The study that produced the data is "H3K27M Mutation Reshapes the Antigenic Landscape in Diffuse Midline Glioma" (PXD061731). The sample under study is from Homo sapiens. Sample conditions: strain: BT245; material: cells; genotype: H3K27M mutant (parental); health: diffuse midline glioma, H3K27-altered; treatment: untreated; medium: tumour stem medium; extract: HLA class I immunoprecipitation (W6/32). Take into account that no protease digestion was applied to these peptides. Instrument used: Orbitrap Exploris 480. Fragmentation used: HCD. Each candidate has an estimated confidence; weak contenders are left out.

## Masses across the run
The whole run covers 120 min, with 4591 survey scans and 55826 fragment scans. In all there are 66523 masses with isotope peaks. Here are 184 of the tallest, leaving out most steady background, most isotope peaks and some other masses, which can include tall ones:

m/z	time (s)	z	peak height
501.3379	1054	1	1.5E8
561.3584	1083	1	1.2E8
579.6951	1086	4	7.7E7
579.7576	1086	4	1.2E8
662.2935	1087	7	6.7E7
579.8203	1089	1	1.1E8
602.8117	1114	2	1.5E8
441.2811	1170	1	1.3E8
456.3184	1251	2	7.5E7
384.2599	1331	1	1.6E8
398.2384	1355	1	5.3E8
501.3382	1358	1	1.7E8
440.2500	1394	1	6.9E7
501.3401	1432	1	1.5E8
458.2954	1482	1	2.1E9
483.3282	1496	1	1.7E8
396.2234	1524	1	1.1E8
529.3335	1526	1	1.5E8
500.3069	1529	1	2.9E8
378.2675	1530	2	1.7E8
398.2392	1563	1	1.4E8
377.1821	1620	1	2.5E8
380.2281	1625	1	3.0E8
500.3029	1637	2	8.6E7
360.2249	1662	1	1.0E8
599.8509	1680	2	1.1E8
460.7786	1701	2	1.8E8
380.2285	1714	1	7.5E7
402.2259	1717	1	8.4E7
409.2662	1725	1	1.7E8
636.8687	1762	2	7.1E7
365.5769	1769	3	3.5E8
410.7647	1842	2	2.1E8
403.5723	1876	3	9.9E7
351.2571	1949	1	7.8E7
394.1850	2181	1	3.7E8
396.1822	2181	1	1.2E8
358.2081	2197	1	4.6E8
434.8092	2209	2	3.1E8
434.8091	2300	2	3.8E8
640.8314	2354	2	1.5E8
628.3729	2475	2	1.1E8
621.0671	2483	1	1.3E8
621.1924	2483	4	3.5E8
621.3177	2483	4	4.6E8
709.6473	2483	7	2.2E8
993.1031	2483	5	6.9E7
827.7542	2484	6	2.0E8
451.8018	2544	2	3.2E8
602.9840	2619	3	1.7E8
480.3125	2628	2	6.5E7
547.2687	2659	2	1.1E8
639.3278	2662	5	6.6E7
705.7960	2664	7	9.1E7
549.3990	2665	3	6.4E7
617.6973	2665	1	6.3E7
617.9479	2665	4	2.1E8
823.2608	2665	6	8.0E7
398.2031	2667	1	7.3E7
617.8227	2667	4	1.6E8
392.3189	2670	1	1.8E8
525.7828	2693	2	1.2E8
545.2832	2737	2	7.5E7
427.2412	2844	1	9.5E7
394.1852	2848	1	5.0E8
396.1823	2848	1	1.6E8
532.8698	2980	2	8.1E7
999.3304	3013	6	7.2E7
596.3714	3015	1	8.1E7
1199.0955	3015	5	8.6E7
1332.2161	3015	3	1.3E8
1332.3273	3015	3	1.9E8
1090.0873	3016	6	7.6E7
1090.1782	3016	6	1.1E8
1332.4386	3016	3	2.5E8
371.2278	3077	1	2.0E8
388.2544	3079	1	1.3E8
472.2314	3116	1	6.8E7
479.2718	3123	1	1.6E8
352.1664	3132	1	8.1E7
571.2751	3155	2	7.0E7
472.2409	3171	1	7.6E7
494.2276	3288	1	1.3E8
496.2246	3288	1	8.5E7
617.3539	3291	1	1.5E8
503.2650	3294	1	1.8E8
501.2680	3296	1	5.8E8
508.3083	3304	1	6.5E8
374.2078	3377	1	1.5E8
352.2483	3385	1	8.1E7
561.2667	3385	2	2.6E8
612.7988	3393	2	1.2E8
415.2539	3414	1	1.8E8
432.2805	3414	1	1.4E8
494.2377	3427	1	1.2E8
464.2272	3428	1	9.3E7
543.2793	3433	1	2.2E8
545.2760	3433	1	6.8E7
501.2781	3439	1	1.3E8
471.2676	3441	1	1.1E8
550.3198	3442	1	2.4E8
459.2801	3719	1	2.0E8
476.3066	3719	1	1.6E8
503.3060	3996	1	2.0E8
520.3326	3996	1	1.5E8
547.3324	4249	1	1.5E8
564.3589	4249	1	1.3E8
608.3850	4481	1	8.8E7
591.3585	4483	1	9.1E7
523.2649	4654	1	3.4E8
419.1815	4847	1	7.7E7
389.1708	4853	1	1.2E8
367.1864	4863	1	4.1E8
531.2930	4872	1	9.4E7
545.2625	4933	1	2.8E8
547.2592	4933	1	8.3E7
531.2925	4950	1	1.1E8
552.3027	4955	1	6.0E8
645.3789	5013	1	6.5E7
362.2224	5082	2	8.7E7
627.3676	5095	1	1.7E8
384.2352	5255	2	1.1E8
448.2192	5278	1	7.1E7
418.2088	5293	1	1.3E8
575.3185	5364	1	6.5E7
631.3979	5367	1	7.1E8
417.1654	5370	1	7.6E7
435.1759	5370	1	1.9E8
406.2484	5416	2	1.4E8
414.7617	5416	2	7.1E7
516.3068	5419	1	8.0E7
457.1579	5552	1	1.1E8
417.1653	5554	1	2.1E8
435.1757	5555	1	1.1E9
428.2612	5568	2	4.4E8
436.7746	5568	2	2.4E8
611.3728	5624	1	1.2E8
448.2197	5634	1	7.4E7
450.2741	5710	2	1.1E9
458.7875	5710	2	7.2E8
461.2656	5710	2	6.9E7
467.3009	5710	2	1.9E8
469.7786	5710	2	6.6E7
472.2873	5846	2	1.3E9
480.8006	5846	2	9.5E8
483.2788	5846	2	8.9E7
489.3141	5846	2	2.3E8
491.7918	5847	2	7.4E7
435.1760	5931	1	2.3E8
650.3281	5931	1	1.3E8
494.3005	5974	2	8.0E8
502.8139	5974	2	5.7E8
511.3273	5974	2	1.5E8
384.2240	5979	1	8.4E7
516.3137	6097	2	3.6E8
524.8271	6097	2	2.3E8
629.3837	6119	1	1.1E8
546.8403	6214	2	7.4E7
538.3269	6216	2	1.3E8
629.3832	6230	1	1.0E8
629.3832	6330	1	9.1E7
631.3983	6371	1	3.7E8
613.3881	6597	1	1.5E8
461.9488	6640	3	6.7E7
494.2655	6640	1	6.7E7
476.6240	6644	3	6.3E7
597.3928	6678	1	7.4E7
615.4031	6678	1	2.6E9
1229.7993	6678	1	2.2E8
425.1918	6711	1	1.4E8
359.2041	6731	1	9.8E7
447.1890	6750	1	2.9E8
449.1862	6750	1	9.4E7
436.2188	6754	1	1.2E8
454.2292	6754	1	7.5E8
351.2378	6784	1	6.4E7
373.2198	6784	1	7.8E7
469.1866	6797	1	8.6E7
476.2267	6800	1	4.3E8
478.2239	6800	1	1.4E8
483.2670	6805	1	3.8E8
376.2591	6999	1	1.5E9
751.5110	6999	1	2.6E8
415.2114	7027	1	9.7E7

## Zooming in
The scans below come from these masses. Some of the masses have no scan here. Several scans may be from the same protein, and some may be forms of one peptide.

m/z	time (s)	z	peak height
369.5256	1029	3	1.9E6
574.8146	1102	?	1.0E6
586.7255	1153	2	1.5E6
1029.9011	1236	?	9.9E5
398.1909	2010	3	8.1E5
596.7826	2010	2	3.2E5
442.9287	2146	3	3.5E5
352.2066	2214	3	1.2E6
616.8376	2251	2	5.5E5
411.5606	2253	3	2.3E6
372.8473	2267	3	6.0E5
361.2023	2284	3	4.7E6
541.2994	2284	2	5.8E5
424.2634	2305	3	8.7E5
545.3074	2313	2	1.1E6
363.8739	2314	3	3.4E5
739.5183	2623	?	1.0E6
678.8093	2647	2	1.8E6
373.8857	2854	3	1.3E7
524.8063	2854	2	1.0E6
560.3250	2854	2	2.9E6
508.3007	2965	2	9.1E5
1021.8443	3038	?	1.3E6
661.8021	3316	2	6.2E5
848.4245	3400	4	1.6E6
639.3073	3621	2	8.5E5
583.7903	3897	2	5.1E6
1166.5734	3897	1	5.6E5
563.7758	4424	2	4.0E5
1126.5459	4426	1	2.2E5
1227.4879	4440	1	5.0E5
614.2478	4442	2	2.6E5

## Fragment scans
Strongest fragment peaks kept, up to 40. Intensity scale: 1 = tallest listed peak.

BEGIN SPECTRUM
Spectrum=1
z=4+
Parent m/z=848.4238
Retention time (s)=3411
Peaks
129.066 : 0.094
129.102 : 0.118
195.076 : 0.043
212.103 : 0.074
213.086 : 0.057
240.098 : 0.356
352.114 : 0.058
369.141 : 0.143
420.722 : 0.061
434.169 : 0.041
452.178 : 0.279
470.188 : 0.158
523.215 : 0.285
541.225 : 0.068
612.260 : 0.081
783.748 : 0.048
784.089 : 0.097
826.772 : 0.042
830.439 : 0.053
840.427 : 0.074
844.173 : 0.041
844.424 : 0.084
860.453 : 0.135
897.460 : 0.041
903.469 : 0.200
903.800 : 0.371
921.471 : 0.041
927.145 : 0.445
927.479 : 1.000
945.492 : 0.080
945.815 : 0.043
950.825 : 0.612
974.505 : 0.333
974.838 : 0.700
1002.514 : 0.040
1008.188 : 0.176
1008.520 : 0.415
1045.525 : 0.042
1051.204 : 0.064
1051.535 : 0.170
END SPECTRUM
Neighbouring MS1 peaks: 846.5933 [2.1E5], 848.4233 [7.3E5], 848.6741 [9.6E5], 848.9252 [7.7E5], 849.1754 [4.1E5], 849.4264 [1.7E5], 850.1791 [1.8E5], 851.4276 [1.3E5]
Matched peaks: nothing assigned
Call: no peptide assigned

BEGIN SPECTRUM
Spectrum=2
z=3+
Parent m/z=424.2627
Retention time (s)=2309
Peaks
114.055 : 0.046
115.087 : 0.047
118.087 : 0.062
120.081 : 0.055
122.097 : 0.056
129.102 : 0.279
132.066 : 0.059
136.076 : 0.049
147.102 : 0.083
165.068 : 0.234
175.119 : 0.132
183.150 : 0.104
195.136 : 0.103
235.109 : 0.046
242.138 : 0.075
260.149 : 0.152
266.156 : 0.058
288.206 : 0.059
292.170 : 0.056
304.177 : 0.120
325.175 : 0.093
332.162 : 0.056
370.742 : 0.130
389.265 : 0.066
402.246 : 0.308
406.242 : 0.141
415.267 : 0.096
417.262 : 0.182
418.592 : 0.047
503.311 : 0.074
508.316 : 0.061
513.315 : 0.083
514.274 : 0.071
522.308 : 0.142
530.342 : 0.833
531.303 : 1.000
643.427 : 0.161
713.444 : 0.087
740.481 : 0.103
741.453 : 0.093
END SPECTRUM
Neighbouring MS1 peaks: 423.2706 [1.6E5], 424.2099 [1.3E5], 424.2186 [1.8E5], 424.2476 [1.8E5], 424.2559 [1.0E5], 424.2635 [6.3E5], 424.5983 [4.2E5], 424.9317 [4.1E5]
Matched peaks: y1 (175.12); y2 (288.21); y3 (402.25); y4 (530.34); y5 (643.43); y6 (740.48); y6 2+ (370.74); b2 (304.18); b3 (417.26); b4 (531.30); b4 2+ (266.16); y4-NH3 (513.32); b4-NH3 (514.27); a3 (389.27); a4 (503.31); prec-NH3 3+ (418.59); imm. F (120.08)
Call: RFINPLKNLR [almost certain]

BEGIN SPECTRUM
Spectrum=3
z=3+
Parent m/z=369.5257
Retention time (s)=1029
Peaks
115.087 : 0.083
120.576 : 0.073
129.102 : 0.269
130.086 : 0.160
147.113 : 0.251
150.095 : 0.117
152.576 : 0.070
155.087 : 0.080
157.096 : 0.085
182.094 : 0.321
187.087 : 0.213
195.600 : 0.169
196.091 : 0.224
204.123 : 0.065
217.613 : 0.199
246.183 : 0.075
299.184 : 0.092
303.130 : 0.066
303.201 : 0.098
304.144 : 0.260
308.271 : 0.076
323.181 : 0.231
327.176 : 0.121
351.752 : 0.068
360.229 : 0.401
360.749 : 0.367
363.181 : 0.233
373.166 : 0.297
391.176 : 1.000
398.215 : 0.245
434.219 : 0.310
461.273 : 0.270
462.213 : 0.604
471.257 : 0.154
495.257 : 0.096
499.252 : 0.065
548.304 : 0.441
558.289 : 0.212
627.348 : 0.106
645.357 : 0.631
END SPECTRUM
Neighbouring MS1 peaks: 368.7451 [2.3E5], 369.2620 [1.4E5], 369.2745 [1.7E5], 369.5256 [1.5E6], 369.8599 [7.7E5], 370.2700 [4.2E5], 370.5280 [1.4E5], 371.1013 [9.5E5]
Matched peaks: nothing assigned
Call: unidentified

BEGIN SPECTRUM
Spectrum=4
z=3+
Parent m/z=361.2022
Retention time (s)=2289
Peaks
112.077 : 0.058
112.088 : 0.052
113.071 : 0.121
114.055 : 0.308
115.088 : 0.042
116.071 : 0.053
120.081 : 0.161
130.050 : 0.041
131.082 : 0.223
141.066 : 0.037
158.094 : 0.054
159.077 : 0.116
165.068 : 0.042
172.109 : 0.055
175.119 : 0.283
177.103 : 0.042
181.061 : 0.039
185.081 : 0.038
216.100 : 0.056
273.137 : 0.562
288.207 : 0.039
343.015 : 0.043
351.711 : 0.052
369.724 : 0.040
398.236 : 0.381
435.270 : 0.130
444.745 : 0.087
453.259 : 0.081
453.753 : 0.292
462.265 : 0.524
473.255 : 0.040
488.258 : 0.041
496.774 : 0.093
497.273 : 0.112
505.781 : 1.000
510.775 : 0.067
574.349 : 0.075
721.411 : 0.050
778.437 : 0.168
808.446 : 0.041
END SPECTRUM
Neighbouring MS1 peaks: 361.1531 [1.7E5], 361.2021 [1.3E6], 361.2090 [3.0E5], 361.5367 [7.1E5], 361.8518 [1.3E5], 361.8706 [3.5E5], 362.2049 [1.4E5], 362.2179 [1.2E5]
Matched peaks: y1 (175.12); y2 (288.21); y3 (435.27); y5 2+ (369.72); y6 2+ (398.24); y7 2+ (462.27); y8 2+ (505.78); b2 (159.08); y1-NH3 (158.09); y4-NH3 (574.35); y5-NH3 (721.41); y6-NH3 (778.44); y7-NH3 2+ (453.75); y8-H2O 2+ (496.77); y8-NH3 2+ (497.27); b2-H2O (141.07); a2 (131.08); int SQ (216.10); imm. R-NH3 (112.09); imm. F (120.08)
Call: ASQGFRFLR [almost certain]

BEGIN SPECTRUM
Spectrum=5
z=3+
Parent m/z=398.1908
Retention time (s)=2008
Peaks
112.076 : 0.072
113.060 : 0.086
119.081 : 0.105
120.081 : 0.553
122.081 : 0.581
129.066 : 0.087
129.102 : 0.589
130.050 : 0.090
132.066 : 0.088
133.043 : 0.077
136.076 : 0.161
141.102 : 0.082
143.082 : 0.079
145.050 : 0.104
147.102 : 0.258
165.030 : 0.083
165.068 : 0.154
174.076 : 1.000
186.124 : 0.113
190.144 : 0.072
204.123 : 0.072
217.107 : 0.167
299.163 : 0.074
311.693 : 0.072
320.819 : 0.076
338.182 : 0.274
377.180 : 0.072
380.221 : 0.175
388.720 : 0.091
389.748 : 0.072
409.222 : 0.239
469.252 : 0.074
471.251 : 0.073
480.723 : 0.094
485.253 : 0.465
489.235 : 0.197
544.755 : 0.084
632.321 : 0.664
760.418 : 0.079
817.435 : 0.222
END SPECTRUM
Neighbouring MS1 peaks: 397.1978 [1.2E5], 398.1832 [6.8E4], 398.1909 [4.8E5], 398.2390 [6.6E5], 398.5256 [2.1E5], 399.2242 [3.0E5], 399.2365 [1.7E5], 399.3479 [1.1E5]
Matched peaks: y2 (338.18); y3 (485.25); y4 (632.32); y5 (760.42); y6 (817.44); y6 2+ (409.22); y7 2+ (489.24); y7-NH3 2+ (480.72); imm. F (120.08); imm. C(cam) (133.04); imm. Y (136.08)
Call: NTC[+57.0215]GKFFRY [almost certain]

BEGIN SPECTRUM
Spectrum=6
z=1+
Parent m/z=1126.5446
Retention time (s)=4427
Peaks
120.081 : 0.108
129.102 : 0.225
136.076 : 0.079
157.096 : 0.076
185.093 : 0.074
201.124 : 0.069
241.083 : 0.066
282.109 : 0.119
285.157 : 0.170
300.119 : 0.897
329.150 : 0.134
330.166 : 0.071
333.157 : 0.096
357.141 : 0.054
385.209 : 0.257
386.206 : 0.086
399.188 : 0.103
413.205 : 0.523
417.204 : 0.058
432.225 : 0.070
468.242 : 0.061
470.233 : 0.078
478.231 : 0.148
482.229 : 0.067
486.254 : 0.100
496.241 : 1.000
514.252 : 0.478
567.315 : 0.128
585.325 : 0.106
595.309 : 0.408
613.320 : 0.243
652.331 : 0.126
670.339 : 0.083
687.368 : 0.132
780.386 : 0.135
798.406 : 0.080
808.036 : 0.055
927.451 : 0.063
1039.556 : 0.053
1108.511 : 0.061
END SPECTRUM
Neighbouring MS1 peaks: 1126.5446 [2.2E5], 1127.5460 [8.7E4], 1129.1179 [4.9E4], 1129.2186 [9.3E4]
Matched peaks: y2 (329.15); b2 (185.09); b3 (300.12); b4 (413.21); b5 (514.25); b6 (613.32); b7 (670.34); b8 (798.41); b5-H2O (496.24); b6-H2O (595.31); b7-H2O (652.33); b8-H2O (780.39); b9-H2O (927.45); a2 (157.10); a4 (385.21); a5 (486.25); a6 (585.33); int TV (201.12); int VGQ (285.16); int DLT (330.17); int GQF (333.16); int TVGQ (386.21); int VGQF (432.23); imm. F (120.08); imm. Y (136.08)
Call: PSDLTVGQFY [almost certain]

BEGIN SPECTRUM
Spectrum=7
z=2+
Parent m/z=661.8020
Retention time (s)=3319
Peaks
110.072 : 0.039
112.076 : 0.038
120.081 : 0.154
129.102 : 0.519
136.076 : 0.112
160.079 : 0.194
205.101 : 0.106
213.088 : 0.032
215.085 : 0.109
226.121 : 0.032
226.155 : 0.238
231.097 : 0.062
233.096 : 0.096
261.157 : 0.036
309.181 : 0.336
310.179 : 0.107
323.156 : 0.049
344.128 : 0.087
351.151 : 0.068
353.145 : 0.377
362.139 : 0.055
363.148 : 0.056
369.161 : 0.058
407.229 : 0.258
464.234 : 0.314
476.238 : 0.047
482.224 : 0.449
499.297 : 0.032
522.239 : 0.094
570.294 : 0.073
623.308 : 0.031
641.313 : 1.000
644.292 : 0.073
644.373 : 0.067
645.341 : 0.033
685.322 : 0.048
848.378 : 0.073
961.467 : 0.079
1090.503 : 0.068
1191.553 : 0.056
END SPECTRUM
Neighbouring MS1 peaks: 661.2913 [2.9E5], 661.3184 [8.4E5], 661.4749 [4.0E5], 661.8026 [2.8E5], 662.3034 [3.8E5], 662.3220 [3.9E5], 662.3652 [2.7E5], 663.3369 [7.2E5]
Matched peaks: y2 (310.18); y3 (407.23); y4 (570.29); y5 (685.32); y6 (848.38); y7 (961.47); y8 (1090.50); y9 (1191.55); b2 (233.10); b3 (362.14); b2-H2O (215.09); b3-H2O (344.13); a2 (205.10); imm. Y (136.08)
Call: MTELYDYPKY [almost certain]

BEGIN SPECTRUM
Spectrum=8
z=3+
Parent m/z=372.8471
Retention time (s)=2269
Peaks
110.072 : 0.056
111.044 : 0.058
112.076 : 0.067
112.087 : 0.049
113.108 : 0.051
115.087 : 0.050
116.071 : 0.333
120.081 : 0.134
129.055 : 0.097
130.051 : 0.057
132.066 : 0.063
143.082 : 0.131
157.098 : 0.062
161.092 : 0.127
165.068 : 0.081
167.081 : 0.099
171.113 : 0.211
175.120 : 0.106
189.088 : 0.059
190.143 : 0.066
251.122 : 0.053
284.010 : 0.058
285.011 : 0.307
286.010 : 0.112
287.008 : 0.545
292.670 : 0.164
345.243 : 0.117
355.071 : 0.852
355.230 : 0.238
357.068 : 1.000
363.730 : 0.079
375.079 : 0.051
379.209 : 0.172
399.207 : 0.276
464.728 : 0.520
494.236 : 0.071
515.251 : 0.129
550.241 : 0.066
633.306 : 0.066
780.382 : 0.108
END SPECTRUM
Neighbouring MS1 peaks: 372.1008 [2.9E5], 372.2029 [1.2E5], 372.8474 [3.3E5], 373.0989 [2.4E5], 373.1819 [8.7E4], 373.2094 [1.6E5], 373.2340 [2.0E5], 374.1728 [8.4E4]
Matched peaks: y1 (175.12); y3 (379.21); y4 (494.24); y6 2+ (399.21); y7 2+ (464.73); y8 2+ (515.25); b2 (189.09); y5-NH3 (633.31); y6-NH3 (780.38); a2 (161.09); int MFRD (550.24); imm. R-NH3 (112.09); imm. F (120.08)
Call: STMFRDFGR [almost certain]

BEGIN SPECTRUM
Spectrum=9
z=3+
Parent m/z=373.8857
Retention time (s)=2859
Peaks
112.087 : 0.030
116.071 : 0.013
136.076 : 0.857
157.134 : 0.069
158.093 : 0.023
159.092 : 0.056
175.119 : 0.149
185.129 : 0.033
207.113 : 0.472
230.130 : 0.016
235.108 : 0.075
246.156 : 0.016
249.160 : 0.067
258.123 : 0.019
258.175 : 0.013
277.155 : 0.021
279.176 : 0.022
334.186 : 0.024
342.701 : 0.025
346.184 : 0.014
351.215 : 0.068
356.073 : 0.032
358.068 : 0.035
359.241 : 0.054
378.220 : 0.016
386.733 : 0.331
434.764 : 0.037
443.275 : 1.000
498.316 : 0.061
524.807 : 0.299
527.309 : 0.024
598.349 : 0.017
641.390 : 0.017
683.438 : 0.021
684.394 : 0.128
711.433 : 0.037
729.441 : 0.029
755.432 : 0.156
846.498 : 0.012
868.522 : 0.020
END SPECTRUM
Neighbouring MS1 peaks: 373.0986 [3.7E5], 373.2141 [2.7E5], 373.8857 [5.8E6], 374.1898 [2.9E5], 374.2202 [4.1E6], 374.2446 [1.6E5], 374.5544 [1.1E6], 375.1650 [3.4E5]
Matched peaks: y1 (175.12); y2 (246.16); y3 (359.24); y4 2+ (258.18); y5 2+ (351.22); y6 2+ (386.73); y7 2+ (443.28); y8 2+ (524.81); b2 (235.11); y1-NH3 (158.09); y4-NH3 (498.32); y5-NH3 (684.39); y5-NH3 2+ (342.70); y6-NH3 (755.43); y6-NH3 2+ (378.22); y7-NH3 (868.52); y7-NH3 2+ (434.76); a2 (207.11); int LA-CO (157.13); int LA (185.13); int AW-CO (230.13); int YL-CO (249.16); int AW (258.12); int YL (277.16); int LAWR (527.31); imm. R-NH3 (112.09); imm. Y (136.08); imm. W (159.09)
Call: AYLAWRLAR [almost certain]

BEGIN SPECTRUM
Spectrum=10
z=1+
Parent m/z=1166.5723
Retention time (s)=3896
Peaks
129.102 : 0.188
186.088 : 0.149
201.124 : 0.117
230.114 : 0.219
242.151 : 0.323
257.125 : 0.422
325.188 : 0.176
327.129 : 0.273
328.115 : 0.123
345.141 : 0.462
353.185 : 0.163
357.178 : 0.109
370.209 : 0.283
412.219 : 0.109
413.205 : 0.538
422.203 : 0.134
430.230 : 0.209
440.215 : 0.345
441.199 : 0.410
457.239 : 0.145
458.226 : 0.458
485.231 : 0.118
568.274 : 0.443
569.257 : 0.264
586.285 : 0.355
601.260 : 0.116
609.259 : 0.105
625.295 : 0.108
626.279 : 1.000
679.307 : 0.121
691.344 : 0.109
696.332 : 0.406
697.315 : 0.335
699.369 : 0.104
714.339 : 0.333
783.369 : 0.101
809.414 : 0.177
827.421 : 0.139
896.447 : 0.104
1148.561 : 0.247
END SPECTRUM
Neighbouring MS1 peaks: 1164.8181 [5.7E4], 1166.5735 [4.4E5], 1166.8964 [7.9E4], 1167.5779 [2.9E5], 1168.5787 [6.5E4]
Matched peaks: b2 (230.11); b3 (345.14); b4 (458.23); b5 (586.29); b7 (714.34); b8 (827.42); y7-H2O (691.34); b5-H2O (568.27); b5-NH3 (569.26); b6-H2O (625.30); b6-NH3 (626.28); b7-H2O (696.33); b7-NH3 (697.32); b8-H2O (809.41); b9-H2O (896.45); a4 (430.23); prec-H2O (1148.56); int QG (186.09); int LS (201.12); int IQ (242.15); int QGA (257.13); int DIQ (357.18); int IQGA (370.21)
Call: QTDIQGALSAY [almost certain]

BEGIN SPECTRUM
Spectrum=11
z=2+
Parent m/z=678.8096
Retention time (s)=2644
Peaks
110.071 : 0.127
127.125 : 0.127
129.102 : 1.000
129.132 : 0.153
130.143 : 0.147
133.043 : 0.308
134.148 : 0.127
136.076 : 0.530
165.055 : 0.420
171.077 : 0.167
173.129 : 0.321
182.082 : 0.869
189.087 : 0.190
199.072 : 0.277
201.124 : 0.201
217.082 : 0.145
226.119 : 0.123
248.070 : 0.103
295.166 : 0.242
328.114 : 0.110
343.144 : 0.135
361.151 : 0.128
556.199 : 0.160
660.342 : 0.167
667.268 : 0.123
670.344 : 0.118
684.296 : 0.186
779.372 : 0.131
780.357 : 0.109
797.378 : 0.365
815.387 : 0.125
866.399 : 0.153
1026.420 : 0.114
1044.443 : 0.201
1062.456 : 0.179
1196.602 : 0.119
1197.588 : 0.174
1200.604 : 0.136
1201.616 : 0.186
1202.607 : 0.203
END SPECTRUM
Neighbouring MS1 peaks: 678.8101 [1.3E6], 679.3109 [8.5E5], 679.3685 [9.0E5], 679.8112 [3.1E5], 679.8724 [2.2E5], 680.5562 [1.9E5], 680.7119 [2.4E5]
Matched peaks: y1 (182.08); y2 (295.17); b2 (217.08); b7 (815.39); b9 (1062.46); b2-H2O (199.07); b3-H2O (328.11); b5-H2O (556.20); b6-H2O (684.30); b6-NH3 2+ (343.14); b7-H2O (797.38); b9-H2O (1044.44); a2 (189.09); int SL-CO (173.13); int SL (201.12); int C[+57.0215]S (248.07); imm. C(cam) (133.04); imm. Y (136.08)
Call: ESENNKLC[+57.0215]SLY [highly likely]

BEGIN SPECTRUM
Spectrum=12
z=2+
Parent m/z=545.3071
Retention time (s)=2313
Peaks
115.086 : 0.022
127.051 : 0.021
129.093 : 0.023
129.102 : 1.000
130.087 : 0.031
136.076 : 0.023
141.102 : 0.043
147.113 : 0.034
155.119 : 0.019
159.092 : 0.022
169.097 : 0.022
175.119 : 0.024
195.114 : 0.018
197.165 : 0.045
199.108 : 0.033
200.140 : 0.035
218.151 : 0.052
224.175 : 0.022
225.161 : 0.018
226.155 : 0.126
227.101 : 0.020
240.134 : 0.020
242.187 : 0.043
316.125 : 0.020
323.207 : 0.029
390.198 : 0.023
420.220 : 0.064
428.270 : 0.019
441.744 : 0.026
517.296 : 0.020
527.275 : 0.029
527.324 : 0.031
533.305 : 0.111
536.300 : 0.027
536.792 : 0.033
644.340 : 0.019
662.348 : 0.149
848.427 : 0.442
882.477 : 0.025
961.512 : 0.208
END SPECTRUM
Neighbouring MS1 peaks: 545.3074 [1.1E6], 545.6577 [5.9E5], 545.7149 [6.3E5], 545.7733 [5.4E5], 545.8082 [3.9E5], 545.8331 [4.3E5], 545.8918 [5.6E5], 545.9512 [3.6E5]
Matched peaks: y1 (175.12); y4 (420.22); y5 (533.31); y6 (662.35); y7 (848.43); y8 (961.51); b2 (242.19); b3 (428.27); y6-H2O (644.34); b2-H2O (224.18); b2-NH3 (225.16); prec-H2O 2+ (536.30); prec-NH3 2+ (536.79); imm. W (159.09)
Call: KLWEISTGR [almost certain]

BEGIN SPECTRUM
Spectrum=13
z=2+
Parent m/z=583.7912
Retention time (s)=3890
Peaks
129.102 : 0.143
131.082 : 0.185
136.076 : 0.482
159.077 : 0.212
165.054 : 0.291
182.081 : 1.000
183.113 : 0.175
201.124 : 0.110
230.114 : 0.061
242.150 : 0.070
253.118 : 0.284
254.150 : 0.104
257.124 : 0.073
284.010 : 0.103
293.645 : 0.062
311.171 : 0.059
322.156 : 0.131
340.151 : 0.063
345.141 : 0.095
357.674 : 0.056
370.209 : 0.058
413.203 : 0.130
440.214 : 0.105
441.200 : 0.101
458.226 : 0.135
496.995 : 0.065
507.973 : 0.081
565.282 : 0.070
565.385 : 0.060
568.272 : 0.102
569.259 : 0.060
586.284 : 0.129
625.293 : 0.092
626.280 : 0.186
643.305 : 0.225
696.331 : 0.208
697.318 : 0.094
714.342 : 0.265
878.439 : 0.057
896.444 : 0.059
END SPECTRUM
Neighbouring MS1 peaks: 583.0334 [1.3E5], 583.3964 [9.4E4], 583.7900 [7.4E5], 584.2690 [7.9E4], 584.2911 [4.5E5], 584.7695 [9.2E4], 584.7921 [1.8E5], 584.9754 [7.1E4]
Same neutral mass as scan 10, in a different charge state and at about the same time. The peaks in common include that scan's b2, b3, b4, b5 and b7.
Matched peaks: y1 (182.08); y2 (253.12); y3 (340.15); b2 (230.11); b3 (345.14); b4 (458.23); b5 (586.28); b6 (643.31); b7 (714.34); b4-H2O (440.21); b4-NH3 (441.20); b5-H2O (568.27); b5-NH3 (569.26); b6-H2O (625.29); b6-NH3 (626.28); b7-H2O (696.33); b7-NH3 (697.32); b9-H2O (896.44); int SA-CO (131.08); int SA (159.08); int LS-H2O (183.11); int LS (201.12); int IQ (242.15); int QGA (257.12); int IQGA (370.21); imm. Y (136.08)
Call: QTDIQGALSAY [almost certain]

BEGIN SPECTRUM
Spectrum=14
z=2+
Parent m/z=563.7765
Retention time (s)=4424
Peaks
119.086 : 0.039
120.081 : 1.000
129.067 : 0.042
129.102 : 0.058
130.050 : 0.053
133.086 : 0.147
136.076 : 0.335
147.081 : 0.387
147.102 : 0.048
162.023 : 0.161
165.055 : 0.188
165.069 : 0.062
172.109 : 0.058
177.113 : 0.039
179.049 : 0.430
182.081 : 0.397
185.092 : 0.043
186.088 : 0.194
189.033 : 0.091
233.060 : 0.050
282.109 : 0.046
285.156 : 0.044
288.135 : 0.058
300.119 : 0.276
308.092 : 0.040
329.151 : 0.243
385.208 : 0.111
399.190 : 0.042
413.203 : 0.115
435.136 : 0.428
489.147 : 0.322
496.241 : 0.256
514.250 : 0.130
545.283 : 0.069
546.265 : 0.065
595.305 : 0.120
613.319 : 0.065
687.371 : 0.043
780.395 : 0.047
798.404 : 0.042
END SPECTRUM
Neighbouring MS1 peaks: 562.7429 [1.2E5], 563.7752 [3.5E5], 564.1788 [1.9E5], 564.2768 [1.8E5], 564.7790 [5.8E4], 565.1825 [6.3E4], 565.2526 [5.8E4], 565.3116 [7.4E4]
The same neutral mass as scan 6, in a different charge state and at about the same time. The peaks in common include that scan's b2, b3, b4, b5, b6, b8 and y2.
Matched peaks: y1 (182.08); y2 (329.15); b2 (185.09); b3 (300.12); b4 (413.20); b5 (514.25); b6 (613.32); b8 (798.40); b3-H2O (282.11); b5-H2O (496.24); b6-H2O (595.31); b8-H2O (780.40); a4 (385.21); int GQ (186.09); int VGQ (285.16); imm. F (120.08); imm. Y (136.08)
Call: PSDLTVGQFY [almost certain]

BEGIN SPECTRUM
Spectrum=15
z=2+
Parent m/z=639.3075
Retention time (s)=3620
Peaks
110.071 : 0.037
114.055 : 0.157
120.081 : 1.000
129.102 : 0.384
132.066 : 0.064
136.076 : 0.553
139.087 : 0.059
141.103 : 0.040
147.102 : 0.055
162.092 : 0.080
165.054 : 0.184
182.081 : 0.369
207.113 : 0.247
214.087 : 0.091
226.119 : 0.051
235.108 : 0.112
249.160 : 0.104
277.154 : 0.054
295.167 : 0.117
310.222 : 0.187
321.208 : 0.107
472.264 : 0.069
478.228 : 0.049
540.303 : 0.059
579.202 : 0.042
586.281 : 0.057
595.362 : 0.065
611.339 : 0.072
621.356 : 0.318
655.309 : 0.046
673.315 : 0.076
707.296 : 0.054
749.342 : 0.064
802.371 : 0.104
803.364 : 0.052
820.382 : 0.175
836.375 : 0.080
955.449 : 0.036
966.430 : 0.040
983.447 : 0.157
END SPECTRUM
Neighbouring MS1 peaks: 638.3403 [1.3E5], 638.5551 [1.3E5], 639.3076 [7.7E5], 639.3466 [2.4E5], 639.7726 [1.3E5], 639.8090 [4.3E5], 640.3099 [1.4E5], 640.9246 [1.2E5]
Matched peaks: y1 (182.08); y2 (295.17); b2 (235.11); b5 (579.20); b6 (707.30); b7 (820.38); b8 (983.45); y2-H2O (277.15); b7-H2O (802.37); b7-NH3 (803.36); b8-NH3 (966.43); a2 (207.11); a8 (955.45); imm. F (120.08); imm. Y (136.08)
Call: FSDNDKLYLY [almost certain]

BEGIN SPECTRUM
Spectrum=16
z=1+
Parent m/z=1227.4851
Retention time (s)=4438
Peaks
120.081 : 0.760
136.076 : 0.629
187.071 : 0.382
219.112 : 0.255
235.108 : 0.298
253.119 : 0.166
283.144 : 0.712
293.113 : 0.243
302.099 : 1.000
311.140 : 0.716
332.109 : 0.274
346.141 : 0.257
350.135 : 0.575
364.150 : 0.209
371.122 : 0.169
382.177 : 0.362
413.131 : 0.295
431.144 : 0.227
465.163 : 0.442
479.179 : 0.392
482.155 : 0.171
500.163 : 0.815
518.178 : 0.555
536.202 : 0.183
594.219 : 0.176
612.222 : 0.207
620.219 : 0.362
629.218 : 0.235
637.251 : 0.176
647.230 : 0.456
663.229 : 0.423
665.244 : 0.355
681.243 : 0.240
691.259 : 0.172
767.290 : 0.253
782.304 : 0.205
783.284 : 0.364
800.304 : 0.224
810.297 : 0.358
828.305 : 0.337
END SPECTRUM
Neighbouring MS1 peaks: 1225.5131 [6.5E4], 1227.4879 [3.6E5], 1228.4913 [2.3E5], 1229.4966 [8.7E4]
Matched peaks: y2 (253.12); b2 (235.11); b3 (364.15); b4 (479.18); b5 (536.20); b6 (665.24); b7 (828.31); y3-H2O (382.18); b6-H2O (647.23); b7-H2O (810.30); a6 (637.25); int EDG (302.10); int SED (332.11); int GEY (350.14); int EDGE (431.14); int DGEY (465.16); imm. F (120.08); imm. Y (136.08)
Call: FSEDGEYFAY [almost certain]

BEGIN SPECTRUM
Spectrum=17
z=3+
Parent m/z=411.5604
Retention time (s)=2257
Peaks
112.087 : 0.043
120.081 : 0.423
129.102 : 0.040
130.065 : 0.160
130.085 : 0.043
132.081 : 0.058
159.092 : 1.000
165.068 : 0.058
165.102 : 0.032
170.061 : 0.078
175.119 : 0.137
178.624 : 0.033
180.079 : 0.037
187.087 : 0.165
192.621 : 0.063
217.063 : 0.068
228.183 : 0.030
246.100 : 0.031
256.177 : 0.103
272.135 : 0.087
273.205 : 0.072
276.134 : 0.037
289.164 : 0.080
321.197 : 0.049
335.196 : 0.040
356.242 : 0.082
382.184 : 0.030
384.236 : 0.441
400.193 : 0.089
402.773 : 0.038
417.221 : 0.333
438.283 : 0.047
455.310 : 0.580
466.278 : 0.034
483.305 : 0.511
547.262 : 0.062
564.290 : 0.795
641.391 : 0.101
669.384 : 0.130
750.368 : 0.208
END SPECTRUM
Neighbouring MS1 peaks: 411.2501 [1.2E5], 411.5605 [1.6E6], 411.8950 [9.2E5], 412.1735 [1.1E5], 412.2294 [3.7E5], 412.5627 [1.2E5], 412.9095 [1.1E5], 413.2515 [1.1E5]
Matched peaks: y1 (175.12); y2 (289.16); y3 (417.22); y4 (564.29); y5 (750.37); b2 (256.18); b3 (384.24); b3 2+ (192.62); b4 (483.31); b5 (669.38); b5 2+ (335.20); y2-NH3 (272.14); y3-NH3 (400.19); y4-NH3 (547.26); b2-NH3 2+ (120.08); b4-NH3 (466.28); a2 (228.18); a3 (356.24); a4 (455.31); a5 (641.39); int FQ (276.13); imm. R-NH3 (112.09); imm. W (159.09)
Call: RVQVWFQNR [almost certain]

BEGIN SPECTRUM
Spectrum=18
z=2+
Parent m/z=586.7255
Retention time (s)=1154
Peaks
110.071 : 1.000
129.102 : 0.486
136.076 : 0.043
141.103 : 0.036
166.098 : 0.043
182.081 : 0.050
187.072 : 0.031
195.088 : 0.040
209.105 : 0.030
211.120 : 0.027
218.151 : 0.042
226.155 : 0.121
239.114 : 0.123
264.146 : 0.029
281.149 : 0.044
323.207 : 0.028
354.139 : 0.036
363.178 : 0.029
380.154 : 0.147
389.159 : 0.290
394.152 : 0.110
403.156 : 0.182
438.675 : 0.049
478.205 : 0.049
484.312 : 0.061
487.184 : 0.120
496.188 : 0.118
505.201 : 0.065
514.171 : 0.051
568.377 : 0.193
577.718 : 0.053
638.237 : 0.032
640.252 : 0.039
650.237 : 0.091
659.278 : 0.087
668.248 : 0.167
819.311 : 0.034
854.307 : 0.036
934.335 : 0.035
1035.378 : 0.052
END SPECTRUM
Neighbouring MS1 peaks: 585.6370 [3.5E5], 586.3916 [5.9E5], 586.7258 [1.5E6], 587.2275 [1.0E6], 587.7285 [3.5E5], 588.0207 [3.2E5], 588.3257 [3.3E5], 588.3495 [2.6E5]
Matched peaks: y1 (182.08); y4 (505.20); y6 (659.28); y7 (819.31); y8 (934.34); y9 (1035.38); b2 (239.11); b3 (354.14); b4 (514.17); b6 (668.25); b7 2+ (403.16); b8 2+ (438.68); b9 2+ (496.19); b6-H2O (650.24); b7-H2O 2+ (394.15); a2 (211.12); a6 (640.25); prec-H2O 2+ (577.72); int AD (187.07); int GH (195.09); int HA (209.11); int PGHA (363.18); int PGHAD (478.21); imm. H (110.07); imm. Y (136.08)
Call: HTDC[+57.0215]PGHADY [almost certain]

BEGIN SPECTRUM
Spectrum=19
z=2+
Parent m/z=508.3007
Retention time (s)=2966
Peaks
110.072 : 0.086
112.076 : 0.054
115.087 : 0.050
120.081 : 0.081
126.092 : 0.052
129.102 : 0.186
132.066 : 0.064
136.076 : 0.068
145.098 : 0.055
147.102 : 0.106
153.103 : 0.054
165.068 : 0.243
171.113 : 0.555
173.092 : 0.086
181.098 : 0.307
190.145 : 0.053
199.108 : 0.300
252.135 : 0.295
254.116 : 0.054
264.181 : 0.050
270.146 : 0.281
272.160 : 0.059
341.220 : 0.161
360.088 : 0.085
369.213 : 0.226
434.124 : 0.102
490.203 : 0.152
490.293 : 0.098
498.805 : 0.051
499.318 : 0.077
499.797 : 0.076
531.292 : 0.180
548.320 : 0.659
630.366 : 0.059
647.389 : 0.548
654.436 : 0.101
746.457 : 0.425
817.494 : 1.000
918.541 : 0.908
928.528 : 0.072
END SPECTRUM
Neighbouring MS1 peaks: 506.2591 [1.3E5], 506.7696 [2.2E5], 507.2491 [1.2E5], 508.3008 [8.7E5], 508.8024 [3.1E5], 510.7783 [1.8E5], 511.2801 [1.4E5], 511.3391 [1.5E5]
Matched peaks: y4 (548.32); y5 (647.39); y6 (746.46); y7 (817.49); y8 (918.54); b2 (199.11); b3 (270.15); b4 (369.21); y4-NH3 (531.29); y5-NH3 (630.37); b2-H2O (181.10); b3-H2O (252.14); a2 (171.11); a4 (341.22); int TA-CO (145.10); int TA (173.09); int TAV (272.16); imm. Y (136.08)
Call: PTAVVPLRY [almost certain]

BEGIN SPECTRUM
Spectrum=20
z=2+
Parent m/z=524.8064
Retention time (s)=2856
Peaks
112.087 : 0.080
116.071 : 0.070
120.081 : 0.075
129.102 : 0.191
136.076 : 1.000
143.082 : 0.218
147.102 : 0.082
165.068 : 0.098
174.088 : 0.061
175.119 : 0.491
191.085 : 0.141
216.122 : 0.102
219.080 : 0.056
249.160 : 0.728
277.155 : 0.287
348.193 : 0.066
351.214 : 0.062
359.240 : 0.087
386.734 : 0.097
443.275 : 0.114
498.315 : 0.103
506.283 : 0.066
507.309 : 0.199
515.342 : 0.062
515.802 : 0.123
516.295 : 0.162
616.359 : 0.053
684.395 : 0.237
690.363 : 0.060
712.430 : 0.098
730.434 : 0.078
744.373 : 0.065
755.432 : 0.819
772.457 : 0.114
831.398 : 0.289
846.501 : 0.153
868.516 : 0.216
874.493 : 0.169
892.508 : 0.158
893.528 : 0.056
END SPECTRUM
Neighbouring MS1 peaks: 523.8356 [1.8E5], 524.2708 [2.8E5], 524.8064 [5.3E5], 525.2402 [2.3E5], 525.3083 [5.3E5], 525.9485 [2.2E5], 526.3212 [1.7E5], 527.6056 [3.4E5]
Compared with scan 9, this peptide measures about 71.04 Da lighter. Recurring here: scan 9's y1, y3, y5 2+, y6 2+ and y7 2+.
Matched peaks: y1 (175.12); y3 (359.24); y4 (515.34); y5 2+ (351.21); y6 (772.46); y6 2+ (386.73); y7 2+ (443.28); b2 (277.16); b3 (348.19); b7 (874.49); y4-NH3 (498.32); y5-NH3 (684.40); y6-NH3 (755.43); y7-NH3 (868.52); a2 (249.16); a7 (846.50); prec-H2O 2+ (515.80); prec-NH3 2+ (516.30); imm. R-NH3 (112.09); imm. Y (136.08)
Call: YLAWRLAR [almost certain]

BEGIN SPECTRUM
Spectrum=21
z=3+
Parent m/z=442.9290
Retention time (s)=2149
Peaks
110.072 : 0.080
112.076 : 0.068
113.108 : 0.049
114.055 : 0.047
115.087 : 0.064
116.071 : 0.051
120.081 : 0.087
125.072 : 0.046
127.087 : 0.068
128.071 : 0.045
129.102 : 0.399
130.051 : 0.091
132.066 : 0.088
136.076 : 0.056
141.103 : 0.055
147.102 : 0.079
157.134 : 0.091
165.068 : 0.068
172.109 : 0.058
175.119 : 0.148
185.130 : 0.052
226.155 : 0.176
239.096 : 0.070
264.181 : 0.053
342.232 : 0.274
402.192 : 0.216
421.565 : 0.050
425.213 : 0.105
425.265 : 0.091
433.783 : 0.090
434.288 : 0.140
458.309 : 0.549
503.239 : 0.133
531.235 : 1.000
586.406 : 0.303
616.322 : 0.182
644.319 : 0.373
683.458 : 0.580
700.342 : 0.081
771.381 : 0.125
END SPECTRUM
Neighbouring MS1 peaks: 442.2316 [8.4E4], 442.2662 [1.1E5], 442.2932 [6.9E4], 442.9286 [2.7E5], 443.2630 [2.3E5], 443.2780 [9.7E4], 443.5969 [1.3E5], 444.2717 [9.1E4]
Matched peaks: y1 (175.12); y4 (458.31); y5 (586.41); y6 (683.46); y6 2+ (342.23); b3 (402.19); b4 (531.24); b5 (644.32); a4 (503.24); a5 (616.32); int PK (226.16)
Call: RNMEIPKGLIR [almost certain]

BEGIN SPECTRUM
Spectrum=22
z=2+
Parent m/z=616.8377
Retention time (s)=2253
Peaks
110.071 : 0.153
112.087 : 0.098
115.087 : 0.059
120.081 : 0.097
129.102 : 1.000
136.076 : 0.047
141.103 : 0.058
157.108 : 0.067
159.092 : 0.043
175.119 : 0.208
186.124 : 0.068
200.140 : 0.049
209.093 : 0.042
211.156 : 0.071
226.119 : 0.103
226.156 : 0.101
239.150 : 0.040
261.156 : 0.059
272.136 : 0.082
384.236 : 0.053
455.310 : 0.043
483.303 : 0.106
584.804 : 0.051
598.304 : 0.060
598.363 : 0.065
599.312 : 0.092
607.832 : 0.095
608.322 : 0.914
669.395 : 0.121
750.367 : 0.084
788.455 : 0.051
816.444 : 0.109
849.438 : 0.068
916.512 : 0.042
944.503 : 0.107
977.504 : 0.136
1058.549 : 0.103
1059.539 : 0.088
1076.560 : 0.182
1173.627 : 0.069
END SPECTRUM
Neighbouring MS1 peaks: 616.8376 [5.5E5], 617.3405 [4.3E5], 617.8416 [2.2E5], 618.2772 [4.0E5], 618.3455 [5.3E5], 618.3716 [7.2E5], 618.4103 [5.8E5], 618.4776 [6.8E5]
Same neutral mass as scan 17, at another charge and at about the same time. Recurring here: that scan's b3, b4, b5, y1 and y5.
Matched peaks: y1 (175.12); y5 (750.37); y6 (849.44); y7 (977.50); y8 (1076.56); b3 (384.24); b4 (483.30); b5 (669.40); b6 (816.44); b7 (944.50); b8 (1058.55); y1-H2O (157.11); y2-NH3 (272.14); y8-NH3 (1059.54); b2-NH3 (239.15); a4 (455.31); a6 (788.46); a7 (916.51); prec-H2O 2+ (607.83); prec-NH3 2+ (608.32); imm. R-NH3 (112.09); imm. F (120.08); imm. W (159.09)
Call: RVQVWFQNR [almost certain]

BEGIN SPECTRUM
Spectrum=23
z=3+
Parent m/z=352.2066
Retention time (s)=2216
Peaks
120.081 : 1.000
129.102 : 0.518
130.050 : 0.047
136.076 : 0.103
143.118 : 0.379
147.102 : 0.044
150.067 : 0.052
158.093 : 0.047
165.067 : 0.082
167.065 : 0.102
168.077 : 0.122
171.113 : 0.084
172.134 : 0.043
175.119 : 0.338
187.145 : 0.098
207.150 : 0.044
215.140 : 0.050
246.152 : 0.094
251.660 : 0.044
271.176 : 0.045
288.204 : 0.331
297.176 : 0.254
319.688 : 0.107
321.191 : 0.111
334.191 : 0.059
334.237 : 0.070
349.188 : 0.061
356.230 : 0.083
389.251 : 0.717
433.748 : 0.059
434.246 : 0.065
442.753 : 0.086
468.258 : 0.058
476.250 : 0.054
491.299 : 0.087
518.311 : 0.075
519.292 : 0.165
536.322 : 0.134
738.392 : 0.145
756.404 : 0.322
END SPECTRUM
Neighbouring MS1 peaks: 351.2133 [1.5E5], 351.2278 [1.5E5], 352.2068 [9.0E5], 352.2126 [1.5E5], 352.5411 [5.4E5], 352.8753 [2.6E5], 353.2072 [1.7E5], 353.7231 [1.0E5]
Matched peaks: y1 (175.12); y2 (288.20); y3 (389.25); y4 (536.32); y6 (756.40); y7 2+ (442.75); b2 (171.11); b4 (356.23); b5 (519.29); y1-NH3 (158.09); y2-NH3 (271.18); y4-H2O (518.31); y6-H2O (738.39); y7-H2O 2+ (433.75); a2 (143.12); a5 (491.30); int TL-CO (187.15); int TL (215.14); int KGY (349.19); imm. F (120.08); imm. Y (136.08); y7-H2O 2+ iso1 (434.25)
Call: AVKGYFTLR [almost certain]

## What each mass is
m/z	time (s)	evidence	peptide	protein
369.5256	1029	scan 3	unlabelled	-
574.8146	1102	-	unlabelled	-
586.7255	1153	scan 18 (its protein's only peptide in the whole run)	HTDC[+57.0215]PGHADY	TUFM (rests on one peptide)
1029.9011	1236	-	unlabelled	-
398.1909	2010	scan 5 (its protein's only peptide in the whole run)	NTC[+57.0215]GKFFRY	ZNF548 (rests on one peptide)
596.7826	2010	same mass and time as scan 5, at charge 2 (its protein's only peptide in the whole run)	NTC[+57.0215]GKFFRY	ZNF548 (rests on one peptide)
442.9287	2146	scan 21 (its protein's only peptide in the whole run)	RNMEIPKGLIR	IFI16 (rests on one peptide)
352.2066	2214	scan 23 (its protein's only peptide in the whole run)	AVKGYFTLR	GTF3C4 (rests on one peptide)
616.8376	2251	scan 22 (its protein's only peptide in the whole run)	RVQVWFQNR	ESX1 (or a close relative) (rests on one peptide)
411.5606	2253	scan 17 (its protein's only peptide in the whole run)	RVQVWFQNR	ESX1 (or a close relative) (rests on one peptide)
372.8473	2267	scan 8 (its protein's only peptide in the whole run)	STMFRDFGR	ACTR3 (or a close relative) (rests on one peptide)
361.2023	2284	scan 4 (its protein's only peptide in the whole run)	ASQGFRFLR	MARCHF7 (rests on one peptide)
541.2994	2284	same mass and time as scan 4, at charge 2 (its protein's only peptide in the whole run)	ASQGFRFLR	MARCHF7 (rests on one peptide)
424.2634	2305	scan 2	RFINPLKNLR	UTP20
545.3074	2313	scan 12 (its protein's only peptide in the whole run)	KLWEISTGR	CSTF1 (rests on one peptide)
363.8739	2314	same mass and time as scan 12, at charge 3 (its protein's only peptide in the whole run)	KLWEISTGR	CSTF1 (rests on one peptide)
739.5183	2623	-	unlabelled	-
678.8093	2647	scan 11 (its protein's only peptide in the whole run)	ESENNKLC[+57.0215]SLY	SOX6 (rests on one peptide)
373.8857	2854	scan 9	AYLAWRLAR	ECI2
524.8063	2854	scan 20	YLAWRLAR	ECI2
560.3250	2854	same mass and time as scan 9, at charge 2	AYLAWRLAR	ECI2
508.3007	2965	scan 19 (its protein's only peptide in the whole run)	PTAVVPLRY	LNPEP (rests on one peptide)
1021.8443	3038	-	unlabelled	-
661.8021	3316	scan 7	MTELYDYPKY	PREP
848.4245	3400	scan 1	unlabelled	-
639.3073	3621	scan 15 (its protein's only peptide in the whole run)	FSDNDKLYLY	RFX5 (rests on one peptide)
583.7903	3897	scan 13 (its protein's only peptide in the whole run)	QTDIQGALSAY	CTR9 (rests on one peptide)
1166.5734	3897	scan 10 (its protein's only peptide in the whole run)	QTDIQGALSAY	CTR9 (rests on one peptide)
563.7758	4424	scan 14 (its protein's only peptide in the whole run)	PSDLTVGQFY	GABARAPL1 (or a close relative) (rests on one peptide)
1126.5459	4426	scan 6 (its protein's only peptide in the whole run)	PSDLTVGQFY	GABARAPL1 (or a close relative) (rests on one peptide)
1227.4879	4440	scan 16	FSEDGEYFAY	PREP
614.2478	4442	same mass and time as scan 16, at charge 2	FSEDGEYFAY	PREP

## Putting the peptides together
- Scans 7 and 16: 2 peptides of Prolyl endopeptidase (PREP, P48147). These scans cover residues 67-76 and 132-141 of its 710 residues.
- Scans 9 and 20: 2 peptides of Enoyl-CoA delta isomerase 2 (ECI2, O75521). These scans cover residues 4-12 of its 394 residues.